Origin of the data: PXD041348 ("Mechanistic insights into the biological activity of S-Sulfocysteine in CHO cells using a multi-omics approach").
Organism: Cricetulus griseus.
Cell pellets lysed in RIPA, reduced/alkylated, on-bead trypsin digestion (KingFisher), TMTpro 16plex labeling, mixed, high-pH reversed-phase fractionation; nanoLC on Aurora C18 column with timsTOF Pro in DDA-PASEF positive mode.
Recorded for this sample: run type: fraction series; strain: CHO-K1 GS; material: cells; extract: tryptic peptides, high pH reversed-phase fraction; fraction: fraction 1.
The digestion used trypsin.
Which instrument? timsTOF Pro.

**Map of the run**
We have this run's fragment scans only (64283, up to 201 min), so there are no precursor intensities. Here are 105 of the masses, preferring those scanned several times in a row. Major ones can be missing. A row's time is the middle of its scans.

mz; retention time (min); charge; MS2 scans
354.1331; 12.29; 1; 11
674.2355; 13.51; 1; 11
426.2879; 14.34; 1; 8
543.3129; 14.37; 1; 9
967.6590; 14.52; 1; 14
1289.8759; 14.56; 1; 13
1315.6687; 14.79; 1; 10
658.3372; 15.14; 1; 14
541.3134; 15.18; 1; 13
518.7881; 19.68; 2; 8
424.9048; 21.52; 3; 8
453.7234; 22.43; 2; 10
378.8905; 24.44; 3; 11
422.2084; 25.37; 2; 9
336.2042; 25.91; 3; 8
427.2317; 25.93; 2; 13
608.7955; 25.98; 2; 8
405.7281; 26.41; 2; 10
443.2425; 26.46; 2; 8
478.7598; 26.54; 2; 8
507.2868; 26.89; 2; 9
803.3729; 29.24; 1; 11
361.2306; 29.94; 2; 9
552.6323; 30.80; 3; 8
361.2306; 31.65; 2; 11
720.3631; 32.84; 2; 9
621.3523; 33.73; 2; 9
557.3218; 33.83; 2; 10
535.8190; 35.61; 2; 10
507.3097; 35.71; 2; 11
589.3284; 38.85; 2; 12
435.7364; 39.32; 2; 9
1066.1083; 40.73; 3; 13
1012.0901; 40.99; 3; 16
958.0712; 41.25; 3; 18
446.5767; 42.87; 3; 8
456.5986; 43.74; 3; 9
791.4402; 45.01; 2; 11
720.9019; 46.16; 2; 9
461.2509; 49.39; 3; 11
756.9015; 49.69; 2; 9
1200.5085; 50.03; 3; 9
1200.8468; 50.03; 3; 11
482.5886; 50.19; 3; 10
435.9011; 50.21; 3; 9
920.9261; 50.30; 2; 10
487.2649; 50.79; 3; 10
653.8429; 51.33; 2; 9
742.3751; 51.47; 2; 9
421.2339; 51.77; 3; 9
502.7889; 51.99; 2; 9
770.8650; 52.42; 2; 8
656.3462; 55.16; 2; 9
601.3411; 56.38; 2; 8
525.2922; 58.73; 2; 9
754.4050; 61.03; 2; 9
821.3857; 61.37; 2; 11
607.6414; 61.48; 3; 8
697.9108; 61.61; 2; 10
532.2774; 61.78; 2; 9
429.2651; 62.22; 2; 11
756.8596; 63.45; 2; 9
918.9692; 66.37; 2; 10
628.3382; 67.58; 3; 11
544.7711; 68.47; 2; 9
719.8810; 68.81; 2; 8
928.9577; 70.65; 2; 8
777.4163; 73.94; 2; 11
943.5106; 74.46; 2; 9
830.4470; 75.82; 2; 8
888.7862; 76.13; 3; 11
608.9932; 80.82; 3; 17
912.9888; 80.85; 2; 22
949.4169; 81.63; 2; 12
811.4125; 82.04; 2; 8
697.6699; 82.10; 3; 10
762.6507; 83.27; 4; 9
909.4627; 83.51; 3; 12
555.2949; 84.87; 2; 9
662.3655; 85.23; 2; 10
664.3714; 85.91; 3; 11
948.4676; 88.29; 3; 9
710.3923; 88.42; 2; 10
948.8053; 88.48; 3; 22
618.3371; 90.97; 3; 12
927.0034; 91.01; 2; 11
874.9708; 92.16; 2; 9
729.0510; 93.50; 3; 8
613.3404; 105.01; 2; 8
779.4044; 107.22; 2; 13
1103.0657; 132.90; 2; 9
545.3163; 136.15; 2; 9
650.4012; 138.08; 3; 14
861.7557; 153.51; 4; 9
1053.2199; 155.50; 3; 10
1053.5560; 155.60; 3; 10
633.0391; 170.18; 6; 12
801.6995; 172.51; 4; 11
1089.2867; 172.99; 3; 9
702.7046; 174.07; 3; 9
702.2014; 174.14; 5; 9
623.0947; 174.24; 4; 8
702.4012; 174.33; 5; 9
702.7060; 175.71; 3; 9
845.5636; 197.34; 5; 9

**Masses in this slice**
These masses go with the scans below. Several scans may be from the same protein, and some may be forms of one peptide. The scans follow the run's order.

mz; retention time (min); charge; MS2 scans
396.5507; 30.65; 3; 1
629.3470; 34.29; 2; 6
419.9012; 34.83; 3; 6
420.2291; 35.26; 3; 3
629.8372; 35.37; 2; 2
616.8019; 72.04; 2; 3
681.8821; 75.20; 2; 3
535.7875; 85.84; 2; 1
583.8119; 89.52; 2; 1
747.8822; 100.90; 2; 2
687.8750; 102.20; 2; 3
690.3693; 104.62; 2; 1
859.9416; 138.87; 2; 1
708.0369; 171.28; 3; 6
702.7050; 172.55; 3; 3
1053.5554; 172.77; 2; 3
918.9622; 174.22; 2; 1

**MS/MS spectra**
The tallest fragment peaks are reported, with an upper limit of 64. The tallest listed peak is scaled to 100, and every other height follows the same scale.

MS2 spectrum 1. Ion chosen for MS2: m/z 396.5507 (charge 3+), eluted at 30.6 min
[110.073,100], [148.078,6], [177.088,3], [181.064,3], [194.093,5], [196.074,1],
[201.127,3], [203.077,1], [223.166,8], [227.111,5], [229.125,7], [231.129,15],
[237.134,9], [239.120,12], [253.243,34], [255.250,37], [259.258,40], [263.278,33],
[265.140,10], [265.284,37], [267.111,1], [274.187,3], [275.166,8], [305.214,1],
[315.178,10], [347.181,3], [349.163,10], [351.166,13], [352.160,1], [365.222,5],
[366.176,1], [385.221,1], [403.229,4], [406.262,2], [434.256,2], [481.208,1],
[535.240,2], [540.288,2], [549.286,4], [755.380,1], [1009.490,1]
Fragment ions: {"y2 +VR": 274.187, "y3 +E": 403.229, "y4 +H": 540.288, "b1 +[+304.2071]-E": 434.256, "b2 +D": 549.286, "y3-H2O": 385.221, "a1": 406.262, "DVH internal": 352.160, "VHE internal": 366.176, "H immonium": 110.073, "intact tag": 305.214}
Possible peptides:
- [+304.2071]-EDVHEVR [0.55]
- something else [0.45]
Source protein: Pyruvate kinase (H671_4g13041, A0A098KXC0), if the peptide is right

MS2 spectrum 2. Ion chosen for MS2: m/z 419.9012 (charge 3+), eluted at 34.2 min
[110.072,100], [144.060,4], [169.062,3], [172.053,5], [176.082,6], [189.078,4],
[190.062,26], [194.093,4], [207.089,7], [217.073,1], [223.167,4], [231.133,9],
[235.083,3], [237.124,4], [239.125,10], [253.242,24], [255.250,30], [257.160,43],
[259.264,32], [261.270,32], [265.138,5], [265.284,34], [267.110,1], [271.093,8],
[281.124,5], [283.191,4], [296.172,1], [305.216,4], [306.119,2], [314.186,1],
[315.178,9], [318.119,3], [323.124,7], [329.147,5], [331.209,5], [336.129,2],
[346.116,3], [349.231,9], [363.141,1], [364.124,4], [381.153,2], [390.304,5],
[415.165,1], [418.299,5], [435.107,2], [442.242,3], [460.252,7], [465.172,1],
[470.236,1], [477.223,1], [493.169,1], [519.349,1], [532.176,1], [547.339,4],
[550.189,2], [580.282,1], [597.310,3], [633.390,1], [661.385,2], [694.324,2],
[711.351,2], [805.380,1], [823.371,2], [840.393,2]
Fragment ions: {"y3 +GVR": 331.209, "y4 +E": 460.252, "y5 +H": 597.310, "y6 +N": 711.351, "y7 +E": 840.393, "b1 +[+304.2071]-I": 418.299, "b2 +E": 547.339, "b3 +N": 661.385, "y2-NH3": 257.160, "y3-NH3": 314.186, "y4-H2O": 442.242, "y5-NH3": 580.282, "y6-NH3": 694.324, "y7-NH3": 823.371, "a1": 390.304, "a2": 519.349, "a3": 633.390, "ENH-H2O internal": 363.141, "ENH internal": 381.153, "H immonium": 110.072, "intact tag": 305.216}
Possible peptides:
- [+304.2071]-IENHEGVR [0.99]
Source protein: Pyruvate kinase (H671_4g13041, A0A098KXC0)

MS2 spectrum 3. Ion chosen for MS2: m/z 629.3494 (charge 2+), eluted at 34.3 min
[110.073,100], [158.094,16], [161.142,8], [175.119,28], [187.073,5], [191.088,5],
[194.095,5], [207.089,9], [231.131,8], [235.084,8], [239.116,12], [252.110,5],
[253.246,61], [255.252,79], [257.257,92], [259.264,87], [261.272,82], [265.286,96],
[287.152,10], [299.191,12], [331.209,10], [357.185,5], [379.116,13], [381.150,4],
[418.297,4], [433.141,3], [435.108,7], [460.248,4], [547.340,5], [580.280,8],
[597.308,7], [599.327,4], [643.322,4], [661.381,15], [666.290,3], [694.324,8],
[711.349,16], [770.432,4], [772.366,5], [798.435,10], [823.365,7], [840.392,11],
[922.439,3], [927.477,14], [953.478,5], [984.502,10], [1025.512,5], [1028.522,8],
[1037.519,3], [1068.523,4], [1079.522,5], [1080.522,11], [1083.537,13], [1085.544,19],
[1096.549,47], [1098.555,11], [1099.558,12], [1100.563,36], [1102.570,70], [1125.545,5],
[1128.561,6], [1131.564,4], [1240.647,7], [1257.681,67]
The same neutral mass as scan 2, at another charge and at about the same time. Recurring here: that scan's b1, b2, b3, y3, y4, y5, y6 and y7.
Fragment ions: {"y1 +R": 175.119, "y3 +GV": 331.209, "y4 +E": 460.248, "y5 +H": 597.308, "y6 +N": 711.349, "y7 +E": 840.392, "b1 +[+304.2071]-I": 418.297, "b2 +E": 547.340, "b3 +N": 661.381, "b4 +H": 798.435, "b5 +E": 927.477, "b6 +G": 984.502, "y1-NH3": 158.094, "y5-NH3": 580.280, "y6-NH3": 694.324, "y7-NH3": 823.365, "p": 1257.681, "ENH internal": 381.150, "H immonium": 110.073}
Possible peptides:
- [+304.2071]-IENHEGVR [0.99]
Source protein: Pyruvate kinase (H671_4g13041, A0A098KXC0)

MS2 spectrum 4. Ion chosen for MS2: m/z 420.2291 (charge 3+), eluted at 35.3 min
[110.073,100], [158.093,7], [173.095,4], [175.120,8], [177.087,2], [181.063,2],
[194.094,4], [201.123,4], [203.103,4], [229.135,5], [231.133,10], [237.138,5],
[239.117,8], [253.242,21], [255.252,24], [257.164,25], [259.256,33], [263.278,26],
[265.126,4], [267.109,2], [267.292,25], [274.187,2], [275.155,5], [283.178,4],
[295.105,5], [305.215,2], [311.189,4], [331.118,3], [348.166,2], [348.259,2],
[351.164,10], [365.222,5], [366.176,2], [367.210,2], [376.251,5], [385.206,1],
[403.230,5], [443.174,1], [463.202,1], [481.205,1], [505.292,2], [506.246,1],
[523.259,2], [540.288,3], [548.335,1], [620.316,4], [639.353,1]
Fragment ions: {"y1 +R": 175.120, "y2 +V": 274.187, "y3 +E": 403.230, "y4 +H": 540.288, "y5 +V": 639.353, "b1 +[+304.2071]-A": 376.251, "b2 +E": 505.292, "b3 +D": 620.316, "y1-NH3": 158.093, "y2-NH3": 257.164, "y4-NH3": 523.259, "a1": 348.259, "HE internal": 267.109, "VHE-H2O internal": 348.166, "VHE internal": 366.176, "EDVH internal": 481.205, "H immonium": 110.073, "intact tag": 305.215}
Possible peptides:
- [+304.2071]-AEDVHEVR [0.99]
Source protein: Pyruvate kinase (H671_4g13041, A0A098KXC0)

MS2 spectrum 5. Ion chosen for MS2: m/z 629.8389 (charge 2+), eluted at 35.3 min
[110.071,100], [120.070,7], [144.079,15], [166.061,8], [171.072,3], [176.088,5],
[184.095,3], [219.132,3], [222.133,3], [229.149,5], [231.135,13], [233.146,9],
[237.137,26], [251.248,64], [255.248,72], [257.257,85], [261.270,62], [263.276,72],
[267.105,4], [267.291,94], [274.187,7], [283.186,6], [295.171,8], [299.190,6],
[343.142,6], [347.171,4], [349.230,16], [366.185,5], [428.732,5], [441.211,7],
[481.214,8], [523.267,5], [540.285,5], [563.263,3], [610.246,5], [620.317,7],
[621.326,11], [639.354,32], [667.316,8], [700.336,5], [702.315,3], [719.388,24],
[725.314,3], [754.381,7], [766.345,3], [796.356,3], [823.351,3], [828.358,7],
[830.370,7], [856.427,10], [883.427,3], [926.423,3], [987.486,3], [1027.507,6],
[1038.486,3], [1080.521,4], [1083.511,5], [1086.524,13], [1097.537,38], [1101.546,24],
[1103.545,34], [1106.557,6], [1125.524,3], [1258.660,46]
Same neutral mass as scan 4, at another charge and at about the same time. The peaks in common include scan 4's b3, y2, y4 and y5.
Fragment ions: {"y2 +VR": 274.187, "y4 +HE": 540.285, "y5 +V": 639.354, "y6 +D": 754.381, "y7 +E": 883.427, "b3 +[+304.2071]-AED": 620.317, "b4 +V": 719.388, "b5++ +H": 428.732, "y4-NH3": 523.267, "p-NH3++": 621.326, "p": 1258.660, "H immonium": 110.071}
Possible peptides:
- [+304.2071]-AEDVHEVR [0.99]
Source protein: Pyruvate kinase (H671_4g13041, A0A098KXC0)

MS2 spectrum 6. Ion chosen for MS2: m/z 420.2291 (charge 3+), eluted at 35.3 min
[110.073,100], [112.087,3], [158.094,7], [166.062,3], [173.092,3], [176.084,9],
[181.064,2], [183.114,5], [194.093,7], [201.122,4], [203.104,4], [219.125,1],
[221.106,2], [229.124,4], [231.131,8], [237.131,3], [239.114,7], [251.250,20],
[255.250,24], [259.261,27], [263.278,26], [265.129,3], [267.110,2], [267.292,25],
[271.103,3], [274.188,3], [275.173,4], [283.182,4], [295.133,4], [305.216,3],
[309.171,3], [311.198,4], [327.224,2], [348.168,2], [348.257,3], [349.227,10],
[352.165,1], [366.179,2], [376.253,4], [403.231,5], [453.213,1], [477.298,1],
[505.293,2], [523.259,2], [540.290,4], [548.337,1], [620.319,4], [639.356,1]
Same precursor as scan 4 and at about the same time. The peaks in common include scan 4's b1, b2, b3, y2, y3, y4 and y5.
Fragment ions: {"y2 +VR": 274.188, "y3 +E": 403.231, "y4 +H": 540.290, "y5 +V": 639.356, "b1 +[+304.2071]-A": 376.253, "b2 +E": 505.293, "b3 +D": 620.319, "y1-NH3": 158.094, "y4-NH3": 523.259, "a1": 348.257, "a2": 477.298, "VHE-H2O internal": 348.168, "DVH internal": 352.165, "VHE internal": 366.179, "H immonium": 110.073, "R-NH3 immonium": 112.087, "intact tag": 305.216}
Possible peptides:
- [+304.2071]-AEDVHEVR [0.99]
Source protein: Pyruvate kinase (H671_4g13041, A0A098KXC0)

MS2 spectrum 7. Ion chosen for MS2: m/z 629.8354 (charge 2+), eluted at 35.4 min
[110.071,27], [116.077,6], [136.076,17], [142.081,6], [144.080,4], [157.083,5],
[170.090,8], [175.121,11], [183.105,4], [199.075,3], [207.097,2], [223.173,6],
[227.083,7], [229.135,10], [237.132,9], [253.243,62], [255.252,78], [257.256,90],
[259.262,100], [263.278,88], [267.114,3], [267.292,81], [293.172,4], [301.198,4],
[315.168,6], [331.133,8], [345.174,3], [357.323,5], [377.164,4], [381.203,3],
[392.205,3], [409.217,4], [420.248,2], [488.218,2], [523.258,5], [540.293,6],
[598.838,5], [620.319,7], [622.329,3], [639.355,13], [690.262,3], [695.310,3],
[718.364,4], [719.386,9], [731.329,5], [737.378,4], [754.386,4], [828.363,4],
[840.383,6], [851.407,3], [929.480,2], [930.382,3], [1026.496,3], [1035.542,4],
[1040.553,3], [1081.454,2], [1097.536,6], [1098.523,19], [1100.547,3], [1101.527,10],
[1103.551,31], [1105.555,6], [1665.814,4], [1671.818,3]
The same precursor as scan 5 and at about the same time. Recurring here: scan 5's b3, b4, y4, y5 and y6.
Fragment ions: {"y1 +R": 175.121, "y4 +HEV": 540.293, "y5 +V": 639.355, "y6 +D": 754.386, "b3 +[+304.2071]-AED": 620.319, "b4 +V": 719.386, "y4-NH3": 523.258, "y5-NH3": 622.329, "H immonium": 110.071}
Possible peptides:
- [+304.2071]-AEDVHEVR [0.90]
Source protein: Pyruvate kinase (H671_4g13041, A0A098KXC0)

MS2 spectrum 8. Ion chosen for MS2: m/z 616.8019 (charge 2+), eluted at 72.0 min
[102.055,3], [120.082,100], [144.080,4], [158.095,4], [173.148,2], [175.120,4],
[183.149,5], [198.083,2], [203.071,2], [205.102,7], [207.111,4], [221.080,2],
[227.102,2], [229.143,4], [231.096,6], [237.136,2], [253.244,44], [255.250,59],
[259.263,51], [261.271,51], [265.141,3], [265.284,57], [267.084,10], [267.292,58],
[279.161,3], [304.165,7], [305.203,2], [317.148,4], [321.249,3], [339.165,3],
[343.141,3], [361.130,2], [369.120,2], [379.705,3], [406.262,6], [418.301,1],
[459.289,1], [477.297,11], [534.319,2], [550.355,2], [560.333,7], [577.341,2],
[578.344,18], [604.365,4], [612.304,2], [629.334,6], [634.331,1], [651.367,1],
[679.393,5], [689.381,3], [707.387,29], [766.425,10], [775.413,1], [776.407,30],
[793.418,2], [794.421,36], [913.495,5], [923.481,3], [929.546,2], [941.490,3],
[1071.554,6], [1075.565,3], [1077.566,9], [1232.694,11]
Fragment ions: {"y2 +SD": 221.080, "b1 +[+304.2071]-T": 406.262, "b2 +A": 477.297, "b3 +T": 578.344, "b4 +E": 707.387, "b5 +S": 794.421, "b6 +F": 941.490, "b2-H2O": 459.289, "b3-H2O": 560.333, "b4-H2O": 689.381, "b5-H2O": 776.407, "b6-H2O": 923.481, "a3": 550.355, "a4": 679.393, "a5": 766.425, "a6": 913.495, "E immonium": 102.055, "F immonium": 120.082}
Possible peptides:
- [+304.2071]-TATESFASD [0.99]
Source protein: Pyruvate kinase (H671_4g13041, A0A098KXC0)

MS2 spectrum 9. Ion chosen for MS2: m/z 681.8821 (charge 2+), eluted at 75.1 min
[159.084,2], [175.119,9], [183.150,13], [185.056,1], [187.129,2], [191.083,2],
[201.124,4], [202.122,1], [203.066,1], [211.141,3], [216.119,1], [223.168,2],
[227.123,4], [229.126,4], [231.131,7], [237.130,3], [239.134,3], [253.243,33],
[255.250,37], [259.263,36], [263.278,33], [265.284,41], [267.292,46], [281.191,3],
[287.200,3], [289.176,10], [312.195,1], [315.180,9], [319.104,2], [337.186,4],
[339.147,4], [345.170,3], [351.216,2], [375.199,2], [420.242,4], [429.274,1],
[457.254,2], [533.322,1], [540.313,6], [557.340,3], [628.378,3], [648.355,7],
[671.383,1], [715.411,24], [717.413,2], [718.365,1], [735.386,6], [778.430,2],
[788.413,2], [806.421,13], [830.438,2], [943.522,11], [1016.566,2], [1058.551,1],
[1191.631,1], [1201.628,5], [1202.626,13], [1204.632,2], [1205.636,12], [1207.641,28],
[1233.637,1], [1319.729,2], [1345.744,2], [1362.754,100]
Fragment ions: {"y1 +R": 175.119, "y5": 557.340, "y6 +A": 628.378, "y7 +S": 715.411, "y8 +D": 830.438, "y9 +I": 943.522, "b1 +[+304.2071]-D": 420.242, "b2 +I": 533.322, "b3 +D": 648.355, "b4 +S": 735.386, "b5 +A": 806.421, "b7 +PI": 1016.566, "y5-NH3": 540.313, "b5-H2O": 788.413, "a5": 778.430, "p": 1362.754}
Possible peptides:
- [+304.2071]-DIDSAPITAR [0.99]
Source protein: Pyruvate kinase (H671_4g13041, A0A098KXC0)

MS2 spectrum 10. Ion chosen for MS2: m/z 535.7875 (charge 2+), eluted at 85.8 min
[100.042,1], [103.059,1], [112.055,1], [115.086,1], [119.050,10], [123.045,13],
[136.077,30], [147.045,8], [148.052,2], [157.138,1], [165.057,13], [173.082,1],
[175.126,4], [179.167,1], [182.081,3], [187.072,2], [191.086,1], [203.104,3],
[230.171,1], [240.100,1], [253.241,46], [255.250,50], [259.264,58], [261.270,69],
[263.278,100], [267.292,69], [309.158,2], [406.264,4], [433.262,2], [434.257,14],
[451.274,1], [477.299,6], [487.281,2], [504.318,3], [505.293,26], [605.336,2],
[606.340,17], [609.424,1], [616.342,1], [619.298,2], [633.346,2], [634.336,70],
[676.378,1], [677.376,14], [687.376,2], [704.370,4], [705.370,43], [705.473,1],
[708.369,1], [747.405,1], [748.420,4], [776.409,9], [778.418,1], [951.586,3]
Fragment ions: {"y1 +Y": 182.081, "b1 +[+304.2071]-E": 434.257, "b2 +A": 505.293, "b3 +E": 634.336, "b4 +A": 705.370, "b5 +A": 776.409, "b2-H2O": 487.281, "a1": 406.264, "a2": 477.299, "a3": 606.340, "a4": 677.376, "a5": 748.420, "Y immonium": 136.077}
Possible peptides:
- [+304.2071]-EAEAAIY [0.95]
Source protein: Pyruvate kinase (H671_4g13041, A0A098KXC0)

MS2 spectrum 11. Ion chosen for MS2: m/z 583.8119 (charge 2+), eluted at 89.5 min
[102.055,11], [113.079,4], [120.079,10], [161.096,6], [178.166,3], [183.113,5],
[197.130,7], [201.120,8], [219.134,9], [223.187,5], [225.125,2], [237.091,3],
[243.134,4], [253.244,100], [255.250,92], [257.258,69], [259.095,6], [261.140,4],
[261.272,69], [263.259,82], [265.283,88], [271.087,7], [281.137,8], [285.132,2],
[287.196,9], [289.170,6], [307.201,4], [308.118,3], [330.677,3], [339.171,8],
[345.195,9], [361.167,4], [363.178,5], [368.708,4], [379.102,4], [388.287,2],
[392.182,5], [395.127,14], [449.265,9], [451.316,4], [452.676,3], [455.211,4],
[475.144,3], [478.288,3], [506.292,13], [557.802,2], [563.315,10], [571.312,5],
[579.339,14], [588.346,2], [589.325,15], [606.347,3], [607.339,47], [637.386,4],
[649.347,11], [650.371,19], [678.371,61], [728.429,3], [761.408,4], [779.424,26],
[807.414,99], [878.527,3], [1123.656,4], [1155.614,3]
Fragment ions: {"y2 +EL": 261.140, "b2 +[+304.2071]-GS": 449.265, "b3 +G": 506.292, "b4 +T": 607.339, "b5 +A": 678.371, "b6 +E": 807.414, "y2-H2O": 243.134, "b4-H2O": 589.325, "a3": 478.288, "a4": 579.339, "a6": 779.424, "E immonium": 102.055}
Possible peptides:
- [+304.2071]-GSGTAEVEL [0.98]
Source protein: Pyruvate kinase (H671_4g13041, A0A098KXC0)

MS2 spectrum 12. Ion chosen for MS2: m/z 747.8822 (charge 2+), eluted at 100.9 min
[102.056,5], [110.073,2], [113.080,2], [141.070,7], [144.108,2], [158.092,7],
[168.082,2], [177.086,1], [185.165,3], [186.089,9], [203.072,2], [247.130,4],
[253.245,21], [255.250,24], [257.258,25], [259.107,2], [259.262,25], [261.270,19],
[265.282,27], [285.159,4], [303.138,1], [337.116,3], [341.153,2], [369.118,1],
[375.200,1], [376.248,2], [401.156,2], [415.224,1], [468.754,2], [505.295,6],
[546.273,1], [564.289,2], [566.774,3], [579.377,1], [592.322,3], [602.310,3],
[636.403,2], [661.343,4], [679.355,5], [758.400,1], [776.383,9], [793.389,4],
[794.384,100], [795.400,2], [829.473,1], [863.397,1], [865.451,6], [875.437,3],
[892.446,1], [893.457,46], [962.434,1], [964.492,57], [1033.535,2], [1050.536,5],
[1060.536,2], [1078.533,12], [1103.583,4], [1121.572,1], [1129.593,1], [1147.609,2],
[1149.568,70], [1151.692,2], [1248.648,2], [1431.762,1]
Fragment ions: {"y2 +LD": 247.130, "y6": 602.310, "b1 +[+304.2071]-A": 376.248, "b2 +E": 505.295, "b3 +S": 592.322, "b4 +S": 679.355, "b5 +D": 794.384, "b6 +V": 893.457, "b7 +A": 964.492, "b8 +N": 1078.533, "b9 +A": 1149.568, "b10 +V": 1248.648, "b4-H2O": 661.343, "b5-H2O": 776.383, "b6-H2O": 875.437, "b8-H2O": 1060.536, "a8": 1050.536, "a9": 1121.572, "AN-CO internal": 158.092, "AN internal": 186.089, "E immonium": 102.056}
Possible peptides:
- [+304.2071]-AESSDVANAVLD [0.99]
Source protein: Pyruvate kinase (H671_4g13041, A0A098KXC0)

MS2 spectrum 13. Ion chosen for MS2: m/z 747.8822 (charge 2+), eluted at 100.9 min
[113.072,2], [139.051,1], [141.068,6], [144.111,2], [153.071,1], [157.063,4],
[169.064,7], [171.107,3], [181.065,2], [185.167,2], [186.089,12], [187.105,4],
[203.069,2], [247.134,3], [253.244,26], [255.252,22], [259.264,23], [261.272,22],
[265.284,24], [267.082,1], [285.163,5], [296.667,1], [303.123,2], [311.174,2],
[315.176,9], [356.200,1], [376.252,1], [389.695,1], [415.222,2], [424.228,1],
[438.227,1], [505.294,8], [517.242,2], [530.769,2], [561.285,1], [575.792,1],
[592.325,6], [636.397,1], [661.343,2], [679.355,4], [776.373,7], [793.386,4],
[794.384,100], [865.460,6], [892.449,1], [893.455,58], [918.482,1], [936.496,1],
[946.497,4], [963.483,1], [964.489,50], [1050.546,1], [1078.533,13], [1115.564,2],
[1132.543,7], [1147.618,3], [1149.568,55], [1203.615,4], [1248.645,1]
The same precursor as scan 12 and at about the same time. The peaks in common include that scan's b3, b4, b5, b6, b7, b8, b9 and b10.
Fragment ions: {"b1 +[+304.2071]-A": 376.252, "b2 +E": 505.294, "b3 +S": 592.325, "b4 +S": 679.355, "b5 +D": 794.384, "b6 +V": 893.455, "b7 +A": 964.489, "b8 +N": 1078.533, "b9 +A": 1149.568, "b10 +V": 1248.645, "b4-H2O": 661.343, "b5-H2O": 776.373, "b9-NH3": 1132.543, "a6": 865.460, "a7": 936.496, "AN internal": 186.089}
Possible peptides:
- [+304.2071]-AESSDVANAVLD [0.99]
Source protein: Pyruvate kinase (H671_4g13041, A0A098KXC0)

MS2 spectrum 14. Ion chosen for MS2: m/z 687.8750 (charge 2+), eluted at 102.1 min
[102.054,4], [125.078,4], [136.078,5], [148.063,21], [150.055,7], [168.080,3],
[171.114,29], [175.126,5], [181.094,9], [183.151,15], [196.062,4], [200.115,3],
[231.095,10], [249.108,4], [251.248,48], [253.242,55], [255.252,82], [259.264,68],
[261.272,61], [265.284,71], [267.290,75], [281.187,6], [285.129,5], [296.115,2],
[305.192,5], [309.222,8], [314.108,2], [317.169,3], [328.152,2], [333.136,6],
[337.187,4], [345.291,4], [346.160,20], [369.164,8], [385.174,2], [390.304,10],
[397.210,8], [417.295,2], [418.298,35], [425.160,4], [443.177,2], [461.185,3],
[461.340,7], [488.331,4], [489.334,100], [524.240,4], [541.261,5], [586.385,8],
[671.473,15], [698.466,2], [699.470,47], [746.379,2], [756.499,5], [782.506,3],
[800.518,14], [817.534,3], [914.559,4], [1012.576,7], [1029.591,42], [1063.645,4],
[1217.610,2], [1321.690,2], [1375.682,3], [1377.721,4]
Fragment ions: {"y1 +E": 148.063, "y2 +T": 249.108, "y3 +P": 346.160, "y4 +D": 461.185, "b1 +[+304.2071]-L": 418.298, "b2 +A": 489.334, "b3 +P": 586.385, "b4 +I": 699.470, "b5 +T": 800.518, "b6 +N": 914.559, "b7 +D": 1029.591, "y2-H2O": 231.095, "y3-H2O": 328.152, "y4-H2O": 443.177, "b5-H2O": 782.506, "a1": 390.304, "a2": 461.340, "a4": 671.473, "PITND internal": 541.261, "E immonium": 102.054}
Possible peptides:
- [+304.2071]-LAPITNDPTE [0.99]
Source protein: Pyruvate kinase (H671_4g13041, A0A098KXC0)

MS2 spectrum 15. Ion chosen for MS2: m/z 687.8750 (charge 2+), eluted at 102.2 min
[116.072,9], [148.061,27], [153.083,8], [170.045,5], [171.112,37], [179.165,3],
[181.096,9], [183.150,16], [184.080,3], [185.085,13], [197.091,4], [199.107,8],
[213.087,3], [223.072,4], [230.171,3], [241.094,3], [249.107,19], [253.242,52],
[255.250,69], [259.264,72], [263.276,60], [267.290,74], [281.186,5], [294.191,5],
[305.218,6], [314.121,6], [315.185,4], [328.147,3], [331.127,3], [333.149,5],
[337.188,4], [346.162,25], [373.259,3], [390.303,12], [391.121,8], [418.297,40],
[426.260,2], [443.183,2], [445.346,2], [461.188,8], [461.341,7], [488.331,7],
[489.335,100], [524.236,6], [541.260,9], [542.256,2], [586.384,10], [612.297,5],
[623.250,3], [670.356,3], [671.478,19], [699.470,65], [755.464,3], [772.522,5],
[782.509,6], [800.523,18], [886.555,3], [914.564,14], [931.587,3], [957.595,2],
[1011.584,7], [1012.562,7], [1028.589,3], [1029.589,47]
The same precursor as scan 14 and at about the same time. Recurring here: scan 14's b4, b5, b6, b7, y1, y2, y3 and y4.
Fragment ions: {"y1 +E": 148.061, "y2 +T": 249.107, "y3 +P": 346.162, "y4 +D": 461.188, "b1 +[+304.2071]-L": 418.297, "b2 +A": 489.335, "b3 +P": 586.384, "b4 +I": 699.470, "b5 +T": 800.523, "b6 +N": 914.564, "b7 +D": 1029.589, "y3-H2O": 328.147, "y4-H2O": 443.183, "b5-H2O": 782.509, "b7-H2O": 1011.584, "b7-NH3": 1012.562, "a1": 390.303, "a2": 461.341, "a4": 671.478, "a5": 772.522, "PT-CO internal": 171.112, "PT-H2O internal": 181.096, "PT internal": 199.107, "DP internal": 213.087, "TND internal": 331.127, "PITND internal": 541.260}
Possible peptides:
- [+304.2071]-LAPITNDPTE [0.99]
Source protein: Pyruvate kinase (H671_4g13041, A0A098KXC0)

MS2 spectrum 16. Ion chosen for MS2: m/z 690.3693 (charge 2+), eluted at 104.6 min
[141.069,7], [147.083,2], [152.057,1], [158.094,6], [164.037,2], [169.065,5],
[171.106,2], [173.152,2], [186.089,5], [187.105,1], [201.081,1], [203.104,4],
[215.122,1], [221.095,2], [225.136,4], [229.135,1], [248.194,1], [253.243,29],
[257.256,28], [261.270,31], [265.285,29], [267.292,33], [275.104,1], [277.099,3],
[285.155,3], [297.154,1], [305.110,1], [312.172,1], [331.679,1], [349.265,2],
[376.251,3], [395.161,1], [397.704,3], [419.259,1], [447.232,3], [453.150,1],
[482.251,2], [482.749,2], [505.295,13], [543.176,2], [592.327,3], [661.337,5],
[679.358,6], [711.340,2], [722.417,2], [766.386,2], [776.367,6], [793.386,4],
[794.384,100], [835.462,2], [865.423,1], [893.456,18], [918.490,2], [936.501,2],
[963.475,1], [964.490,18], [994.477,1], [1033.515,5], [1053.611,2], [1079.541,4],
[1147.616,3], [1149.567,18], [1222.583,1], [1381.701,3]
Relative to scan 12, the neutral mass is about 115.03 Da lighter. The peaks in common include scan 12's b1, b2, b3, b4, b5, b6, b7 and b9.
Fragment ions: {"b1 +[+304.2071]-A": 376.251, "b2 +E": 505.295, "b3 +S": 592.327, "b4 +S": 679.358, "b5 +D": 794.384, "b6 +V": 893.456, "b7 +A": 964.490, "b9 +NA": 1149.567, "b5-H2O": 776.367, "a5": 766.386, "a7": 936.501, "AN-CO internal": 158.094, "AN internal": 186.089, "VAN internal": 285.155}
Possible peptides:
- [+304.2071]-AESSDVANAVL [0.99]
Source protein: Pyruvate kinase (H671_4g13041, A0A098KXC0)

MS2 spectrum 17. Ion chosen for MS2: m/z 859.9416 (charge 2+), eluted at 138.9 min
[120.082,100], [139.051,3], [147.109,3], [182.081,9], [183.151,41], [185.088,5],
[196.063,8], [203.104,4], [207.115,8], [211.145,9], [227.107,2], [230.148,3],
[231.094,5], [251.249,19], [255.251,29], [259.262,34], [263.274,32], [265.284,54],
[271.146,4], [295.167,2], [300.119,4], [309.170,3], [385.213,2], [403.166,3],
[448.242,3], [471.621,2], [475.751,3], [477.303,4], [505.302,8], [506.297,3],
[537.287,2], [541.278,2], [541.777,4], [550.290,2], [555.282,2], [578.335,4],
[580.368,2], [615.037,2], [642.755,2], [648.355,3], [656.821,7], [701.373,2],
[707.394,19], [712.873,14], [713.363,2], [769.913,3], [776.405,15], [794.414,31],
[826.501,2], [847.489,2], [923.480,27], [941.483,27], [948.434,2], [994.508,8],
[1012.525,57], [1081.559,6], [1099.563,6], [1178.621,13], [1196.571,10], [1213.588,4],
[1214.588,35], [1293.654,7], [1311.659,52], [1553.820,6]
Against scan 8, the neutral mass is about 486.28 Da heavier. Shared peaks include scan 8's b2, b4, b5 and b6.
Fragment ions: {"y1 +Y": 182.081, "y2 +L": 295.167, "y4 +PI": 505.302, "b2 +[+304.2071]-TA": 477.303, "b4 +TE": 707.394, "b5 +S": 794.414, "b6 +F": 941.483, "b7 +A": 1012.525, "b8 +S": 1099.563, "b9 +D": 1214.588, "b10 +P": 1311.659, "b5-H2O": 776.405, "b6-H2O": 923.480, "b7-H2O": 994.508, "b8-H2O": 1081.559, "b9-H2O": 1196.571, "b10-H2O": 1293.654, "PI-CO internal": 183.151, "PI internal": 211.145, "SDP internal": 300.119, "F immonium": 120.082}
Possible peptides:
- [+304.2071]-TATESFASDPILY [0.99]
Source protein: Pyruvate kinase (H671_4g13041, A0A098KXC0)

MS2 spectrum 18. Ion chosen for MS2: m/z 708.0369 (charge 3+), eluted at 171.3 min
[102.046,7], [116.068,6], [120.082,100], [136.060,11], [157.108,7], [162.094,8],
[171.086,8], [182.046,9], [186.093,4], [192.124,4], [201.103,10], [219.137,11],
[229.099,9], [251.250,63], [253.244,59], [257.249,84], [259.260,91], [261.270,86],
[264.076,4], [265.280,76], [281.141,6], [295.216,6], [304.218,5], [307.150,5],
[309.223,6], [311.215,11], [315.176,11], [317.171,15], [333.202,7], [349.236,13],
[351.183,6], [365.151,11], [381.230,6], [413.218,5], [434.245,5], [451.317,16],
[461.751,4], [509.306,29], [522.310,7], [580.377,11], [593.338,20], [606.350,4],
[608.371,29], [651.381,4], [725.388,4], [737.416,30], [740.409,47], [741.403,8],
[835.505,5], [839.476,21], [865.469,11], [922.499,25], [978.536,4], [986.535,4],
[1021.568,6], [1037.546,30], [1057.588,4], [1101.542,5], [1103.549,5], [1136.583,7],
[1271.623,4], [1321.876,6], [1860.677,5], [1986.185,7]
Fragment ions: {"y4": 522.310, "y5 +A": 593.338, "y6 +F": 740.409, "y7 +V": 839.476, "y9 +DM[+15.9949]": 1101.542, "b2 +[+304.2071]-FG": 509.306, "b3 +V": 608.371, "b4 +E": 737.416, "b5 +Q": 865.469, "b6 +G": 922.499, "b7 +V": 1021.568, "b8 +D": 1136.583, "y1-H2O": 157.108, "y9-CH4SO": 1037.546, "a3": 580.377, "F immonium": 120.082}
Possible peptides:
- [+304.2071]-FGVEQGVDM[+15.9949]VFASFIR [0.99]
Source protein: Pyruvate kinase (H671_4g13041, A0A098KXC0)

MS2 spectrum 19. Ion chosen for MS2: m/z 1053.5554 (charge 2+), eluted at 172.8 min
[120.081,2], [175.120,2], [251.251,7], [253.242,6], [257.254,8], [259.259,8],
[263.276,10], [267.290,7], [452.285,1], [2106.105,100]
Fragment ions: {"y1 +R": 175.120, "b1 +[+304.2071]-F": 452.285, "p": 2106.105, "F immonium": 120.081}
Possible peptides:
- [+304.2071]-FGVEQGVDMVFASFIR [0.60]
- something else [0.40]
Source protein: Pyruvate kinase (H671_4g13041, A0A098KXC0), if the peptide is right

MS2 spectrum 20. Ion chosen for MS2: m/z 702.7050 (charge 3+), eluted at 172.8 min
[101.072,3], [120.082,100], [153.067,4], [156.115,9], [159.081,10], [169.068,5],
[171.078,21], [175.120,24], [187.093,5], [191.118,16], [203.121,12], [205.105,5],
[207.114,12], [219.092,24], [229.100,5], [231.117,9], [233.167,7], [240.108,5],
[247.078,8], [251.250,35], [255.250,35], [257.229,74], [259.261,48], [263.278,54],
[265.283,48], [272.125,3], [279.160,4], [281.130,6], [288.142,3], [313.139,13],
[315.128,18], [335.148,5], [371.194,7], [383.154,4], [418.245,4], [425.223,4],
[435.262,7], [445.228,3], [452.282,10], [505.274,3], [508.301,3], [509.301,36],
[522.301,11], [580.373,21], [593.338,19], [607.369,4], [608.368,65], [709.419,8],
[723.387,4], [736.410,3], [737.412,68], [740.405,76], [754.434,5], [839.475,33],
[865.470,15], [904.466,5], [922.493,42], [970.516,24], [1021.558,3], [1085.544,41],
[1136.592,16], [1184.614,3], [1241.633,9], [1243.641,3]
Against scan 18, this peptide measures about 16.00 Da lighter. The peaks in common include that scan's b5, b6, b7, b8, y4, y5, y6 and y7. Shifted by that mass: that scan's y9 to 1085.544.
Fragment ions: {"y1 +R": 175.120, "y4 +SFI": 522.301, "y5 +A": 593.338, "y6 +F": 740.405, "y7 +V": 839.475, "y8 +M": 970.516, "y9 +D": 1085.544, "y10 +V": 1184.614, "y11 +G": 1241.633, "b1 +[+304.2071]-F": 452.282, "b2 +G": 509.301, "b3 +V": 608.368, "b4 +E": 737.412, "b5 +Q": 865.470, "b6 +G": 922.493, "b7 +V": 1021.558, "b8 +D": 1136.592, "y3-NH3": 418.245, "y4-NH3": 505.274, "y6-NH3": 723.387, "a3": 580.373, "a4": 709.419, "MV-CO internal": 203.121, "MV internal": 231.117, "GVD internal": 272.125, "EQG internal": 315.128, "Q immonium": 101.072, "F immonium": 120.082}
Possible peptides:
- [+304.2071]-FGVEQGVDMVFASFIR [0.99]
Source protein: Pyruvate kinase (H671_4g13041, A0A098KXC0)

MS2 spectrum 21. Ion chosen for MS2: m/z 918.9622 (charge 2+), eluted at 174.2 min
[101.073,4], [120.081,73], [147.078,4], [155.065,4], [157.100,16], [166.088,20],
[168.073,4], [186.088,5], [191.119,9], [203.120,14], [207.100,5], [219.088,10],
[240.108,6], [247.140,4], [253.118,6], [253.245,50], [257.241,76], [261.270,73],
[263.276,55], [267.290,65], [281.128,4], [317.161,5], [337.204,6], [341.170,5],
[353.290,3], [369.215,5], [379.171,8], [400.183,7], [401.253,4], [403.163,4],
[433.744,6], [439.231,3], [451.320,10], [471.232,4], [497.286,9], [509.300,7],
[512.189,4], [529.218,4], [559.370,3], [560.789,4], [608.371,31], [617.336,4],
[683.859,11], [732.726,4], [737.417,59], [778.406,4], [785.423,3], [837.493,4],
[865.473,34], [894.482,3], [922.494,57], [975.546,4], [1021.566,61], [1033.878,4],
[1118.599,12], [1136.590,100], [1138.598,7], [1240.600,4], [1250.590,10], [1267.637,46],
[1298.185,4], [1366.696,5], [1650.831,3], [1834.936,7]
Relative to scan 20, this peptide measures about 269.18 Da lighter. The peaks in common include scan 20's b2, b3, b4, b5, b6, b7 and b8. Moved by the same mass: that scan's y4 to 253.118 (y2 here), y6 to 471.232 (y4 here).
Fragment ions: {"y1 +F": 166.088, "y2 +S": 253.118, "y4 +FA": 471.232, "b2 +[+304.2071]-FG": 509.300, "b3 +V": 608.371, "b4 +E": 737.417, "b5 +Q": 865.473, "b6 +G": 922.494, "b7 +V": 1021.566, "b8 +D": 1136.590, "b9 +M": 1267.637, "b10 +V": 1366.696, "b9-NH3": 1250.590, "QG internal": 186.088, "QGVD internal": 400.183, "GVDM internal": 403.163, "F immonium": 120.081}
Possible peptides:
- [+304.2071]-FGVEQGVDMVFASF [0.99]
Source protein: Pyruvate kinase (H671_4g13041, A0A098KXC0)

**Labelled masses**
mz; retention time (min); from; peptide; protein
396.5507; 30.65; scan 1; [+304.2071]-EDVHEVR (uncertain); Pyruvate kinase (A0A098KXC0), if the peptide is right
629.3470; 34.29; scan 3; [+304.2071]-IENHEGVR; Pyruvate kinase (A0A098KXC0)
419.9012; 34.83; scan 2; [+304.2071]-IENHEGVR; Pyruvate kinase (A0A098KXC0)
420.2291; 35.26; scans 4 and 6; [+304.2071]-AEDVHEVR; Pyruvate kinase (A0A098KXC0)
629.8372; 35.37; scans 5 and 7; [+304.2071]-AEDVHEVR; Pyruvate kinase (A0A098KXC0)
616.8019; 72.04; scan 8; [+304.2071]-TATESFASD; Pyruvate kinase (A0A098KXC0)
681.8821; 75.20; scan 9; [+304.2071]-DIDSAPITAR; Pyruvate kinase (A0A098KXC0)
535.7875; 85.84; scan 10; [+304.2071]-EAEAAIY; Pyruvate kinase (A0A098KXC0)
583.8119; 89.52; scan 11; [+304.2071]-GSGTAEVEL; Pyruvate kinase (A0A098KXC0)
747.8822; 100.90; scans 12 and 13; [+304.2071]-AESSDVANAVLD; Pyruvate kinase (A0A098KXC0)
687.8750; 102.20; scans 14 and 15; [+304.2071]-LAPITNDPTE; Pyruvate kinase (A0A098KXC0)
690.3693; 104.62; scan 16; [+304.2071]-AESSDVANAVL; Pyruvate kinase (A0A098KXC0)
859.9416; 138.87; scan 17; [+304.2071]-TATESFASDPILY; Pyruvate kinase (A0A098KXC0)
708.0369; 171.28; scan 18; [+304.2071]-FGVEQGVDM[+15.9949]VFASFIR; Pyruvate kinase (A0A098KXC0)
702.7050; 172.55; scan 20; [+304.2071]-FGVEQGVDMVFASFIR; Pyruvate kinase (A0A098KXC0)
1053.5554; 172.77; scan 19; [+304.2071]-FGVEQGVDMVFASFIR (uncertain); Pyruvate kinase (A0A098KXC0), if the peptide is right
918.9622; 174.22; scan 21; [+304.2071]-FGVEQGVDMVFASF; Pyruvate kinase (A0A098KXC0)

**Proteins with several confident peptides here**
- Scans 2, 3, 4, 5, 6, 7, 8, 9, 10, 11, 12, 13, 14, 15, 16, 17, 18, 20 and 21: 12 peptides of Pyruvate kinase (H671_4g13041, A0A098KXC0). These scans cover residues 140-149, 199-211, 232-240, 337-352, 354-361, 377-384, 476-487, 598-604 and 615-624 of its 745 residues. Scans 1 and 19 may belong here too.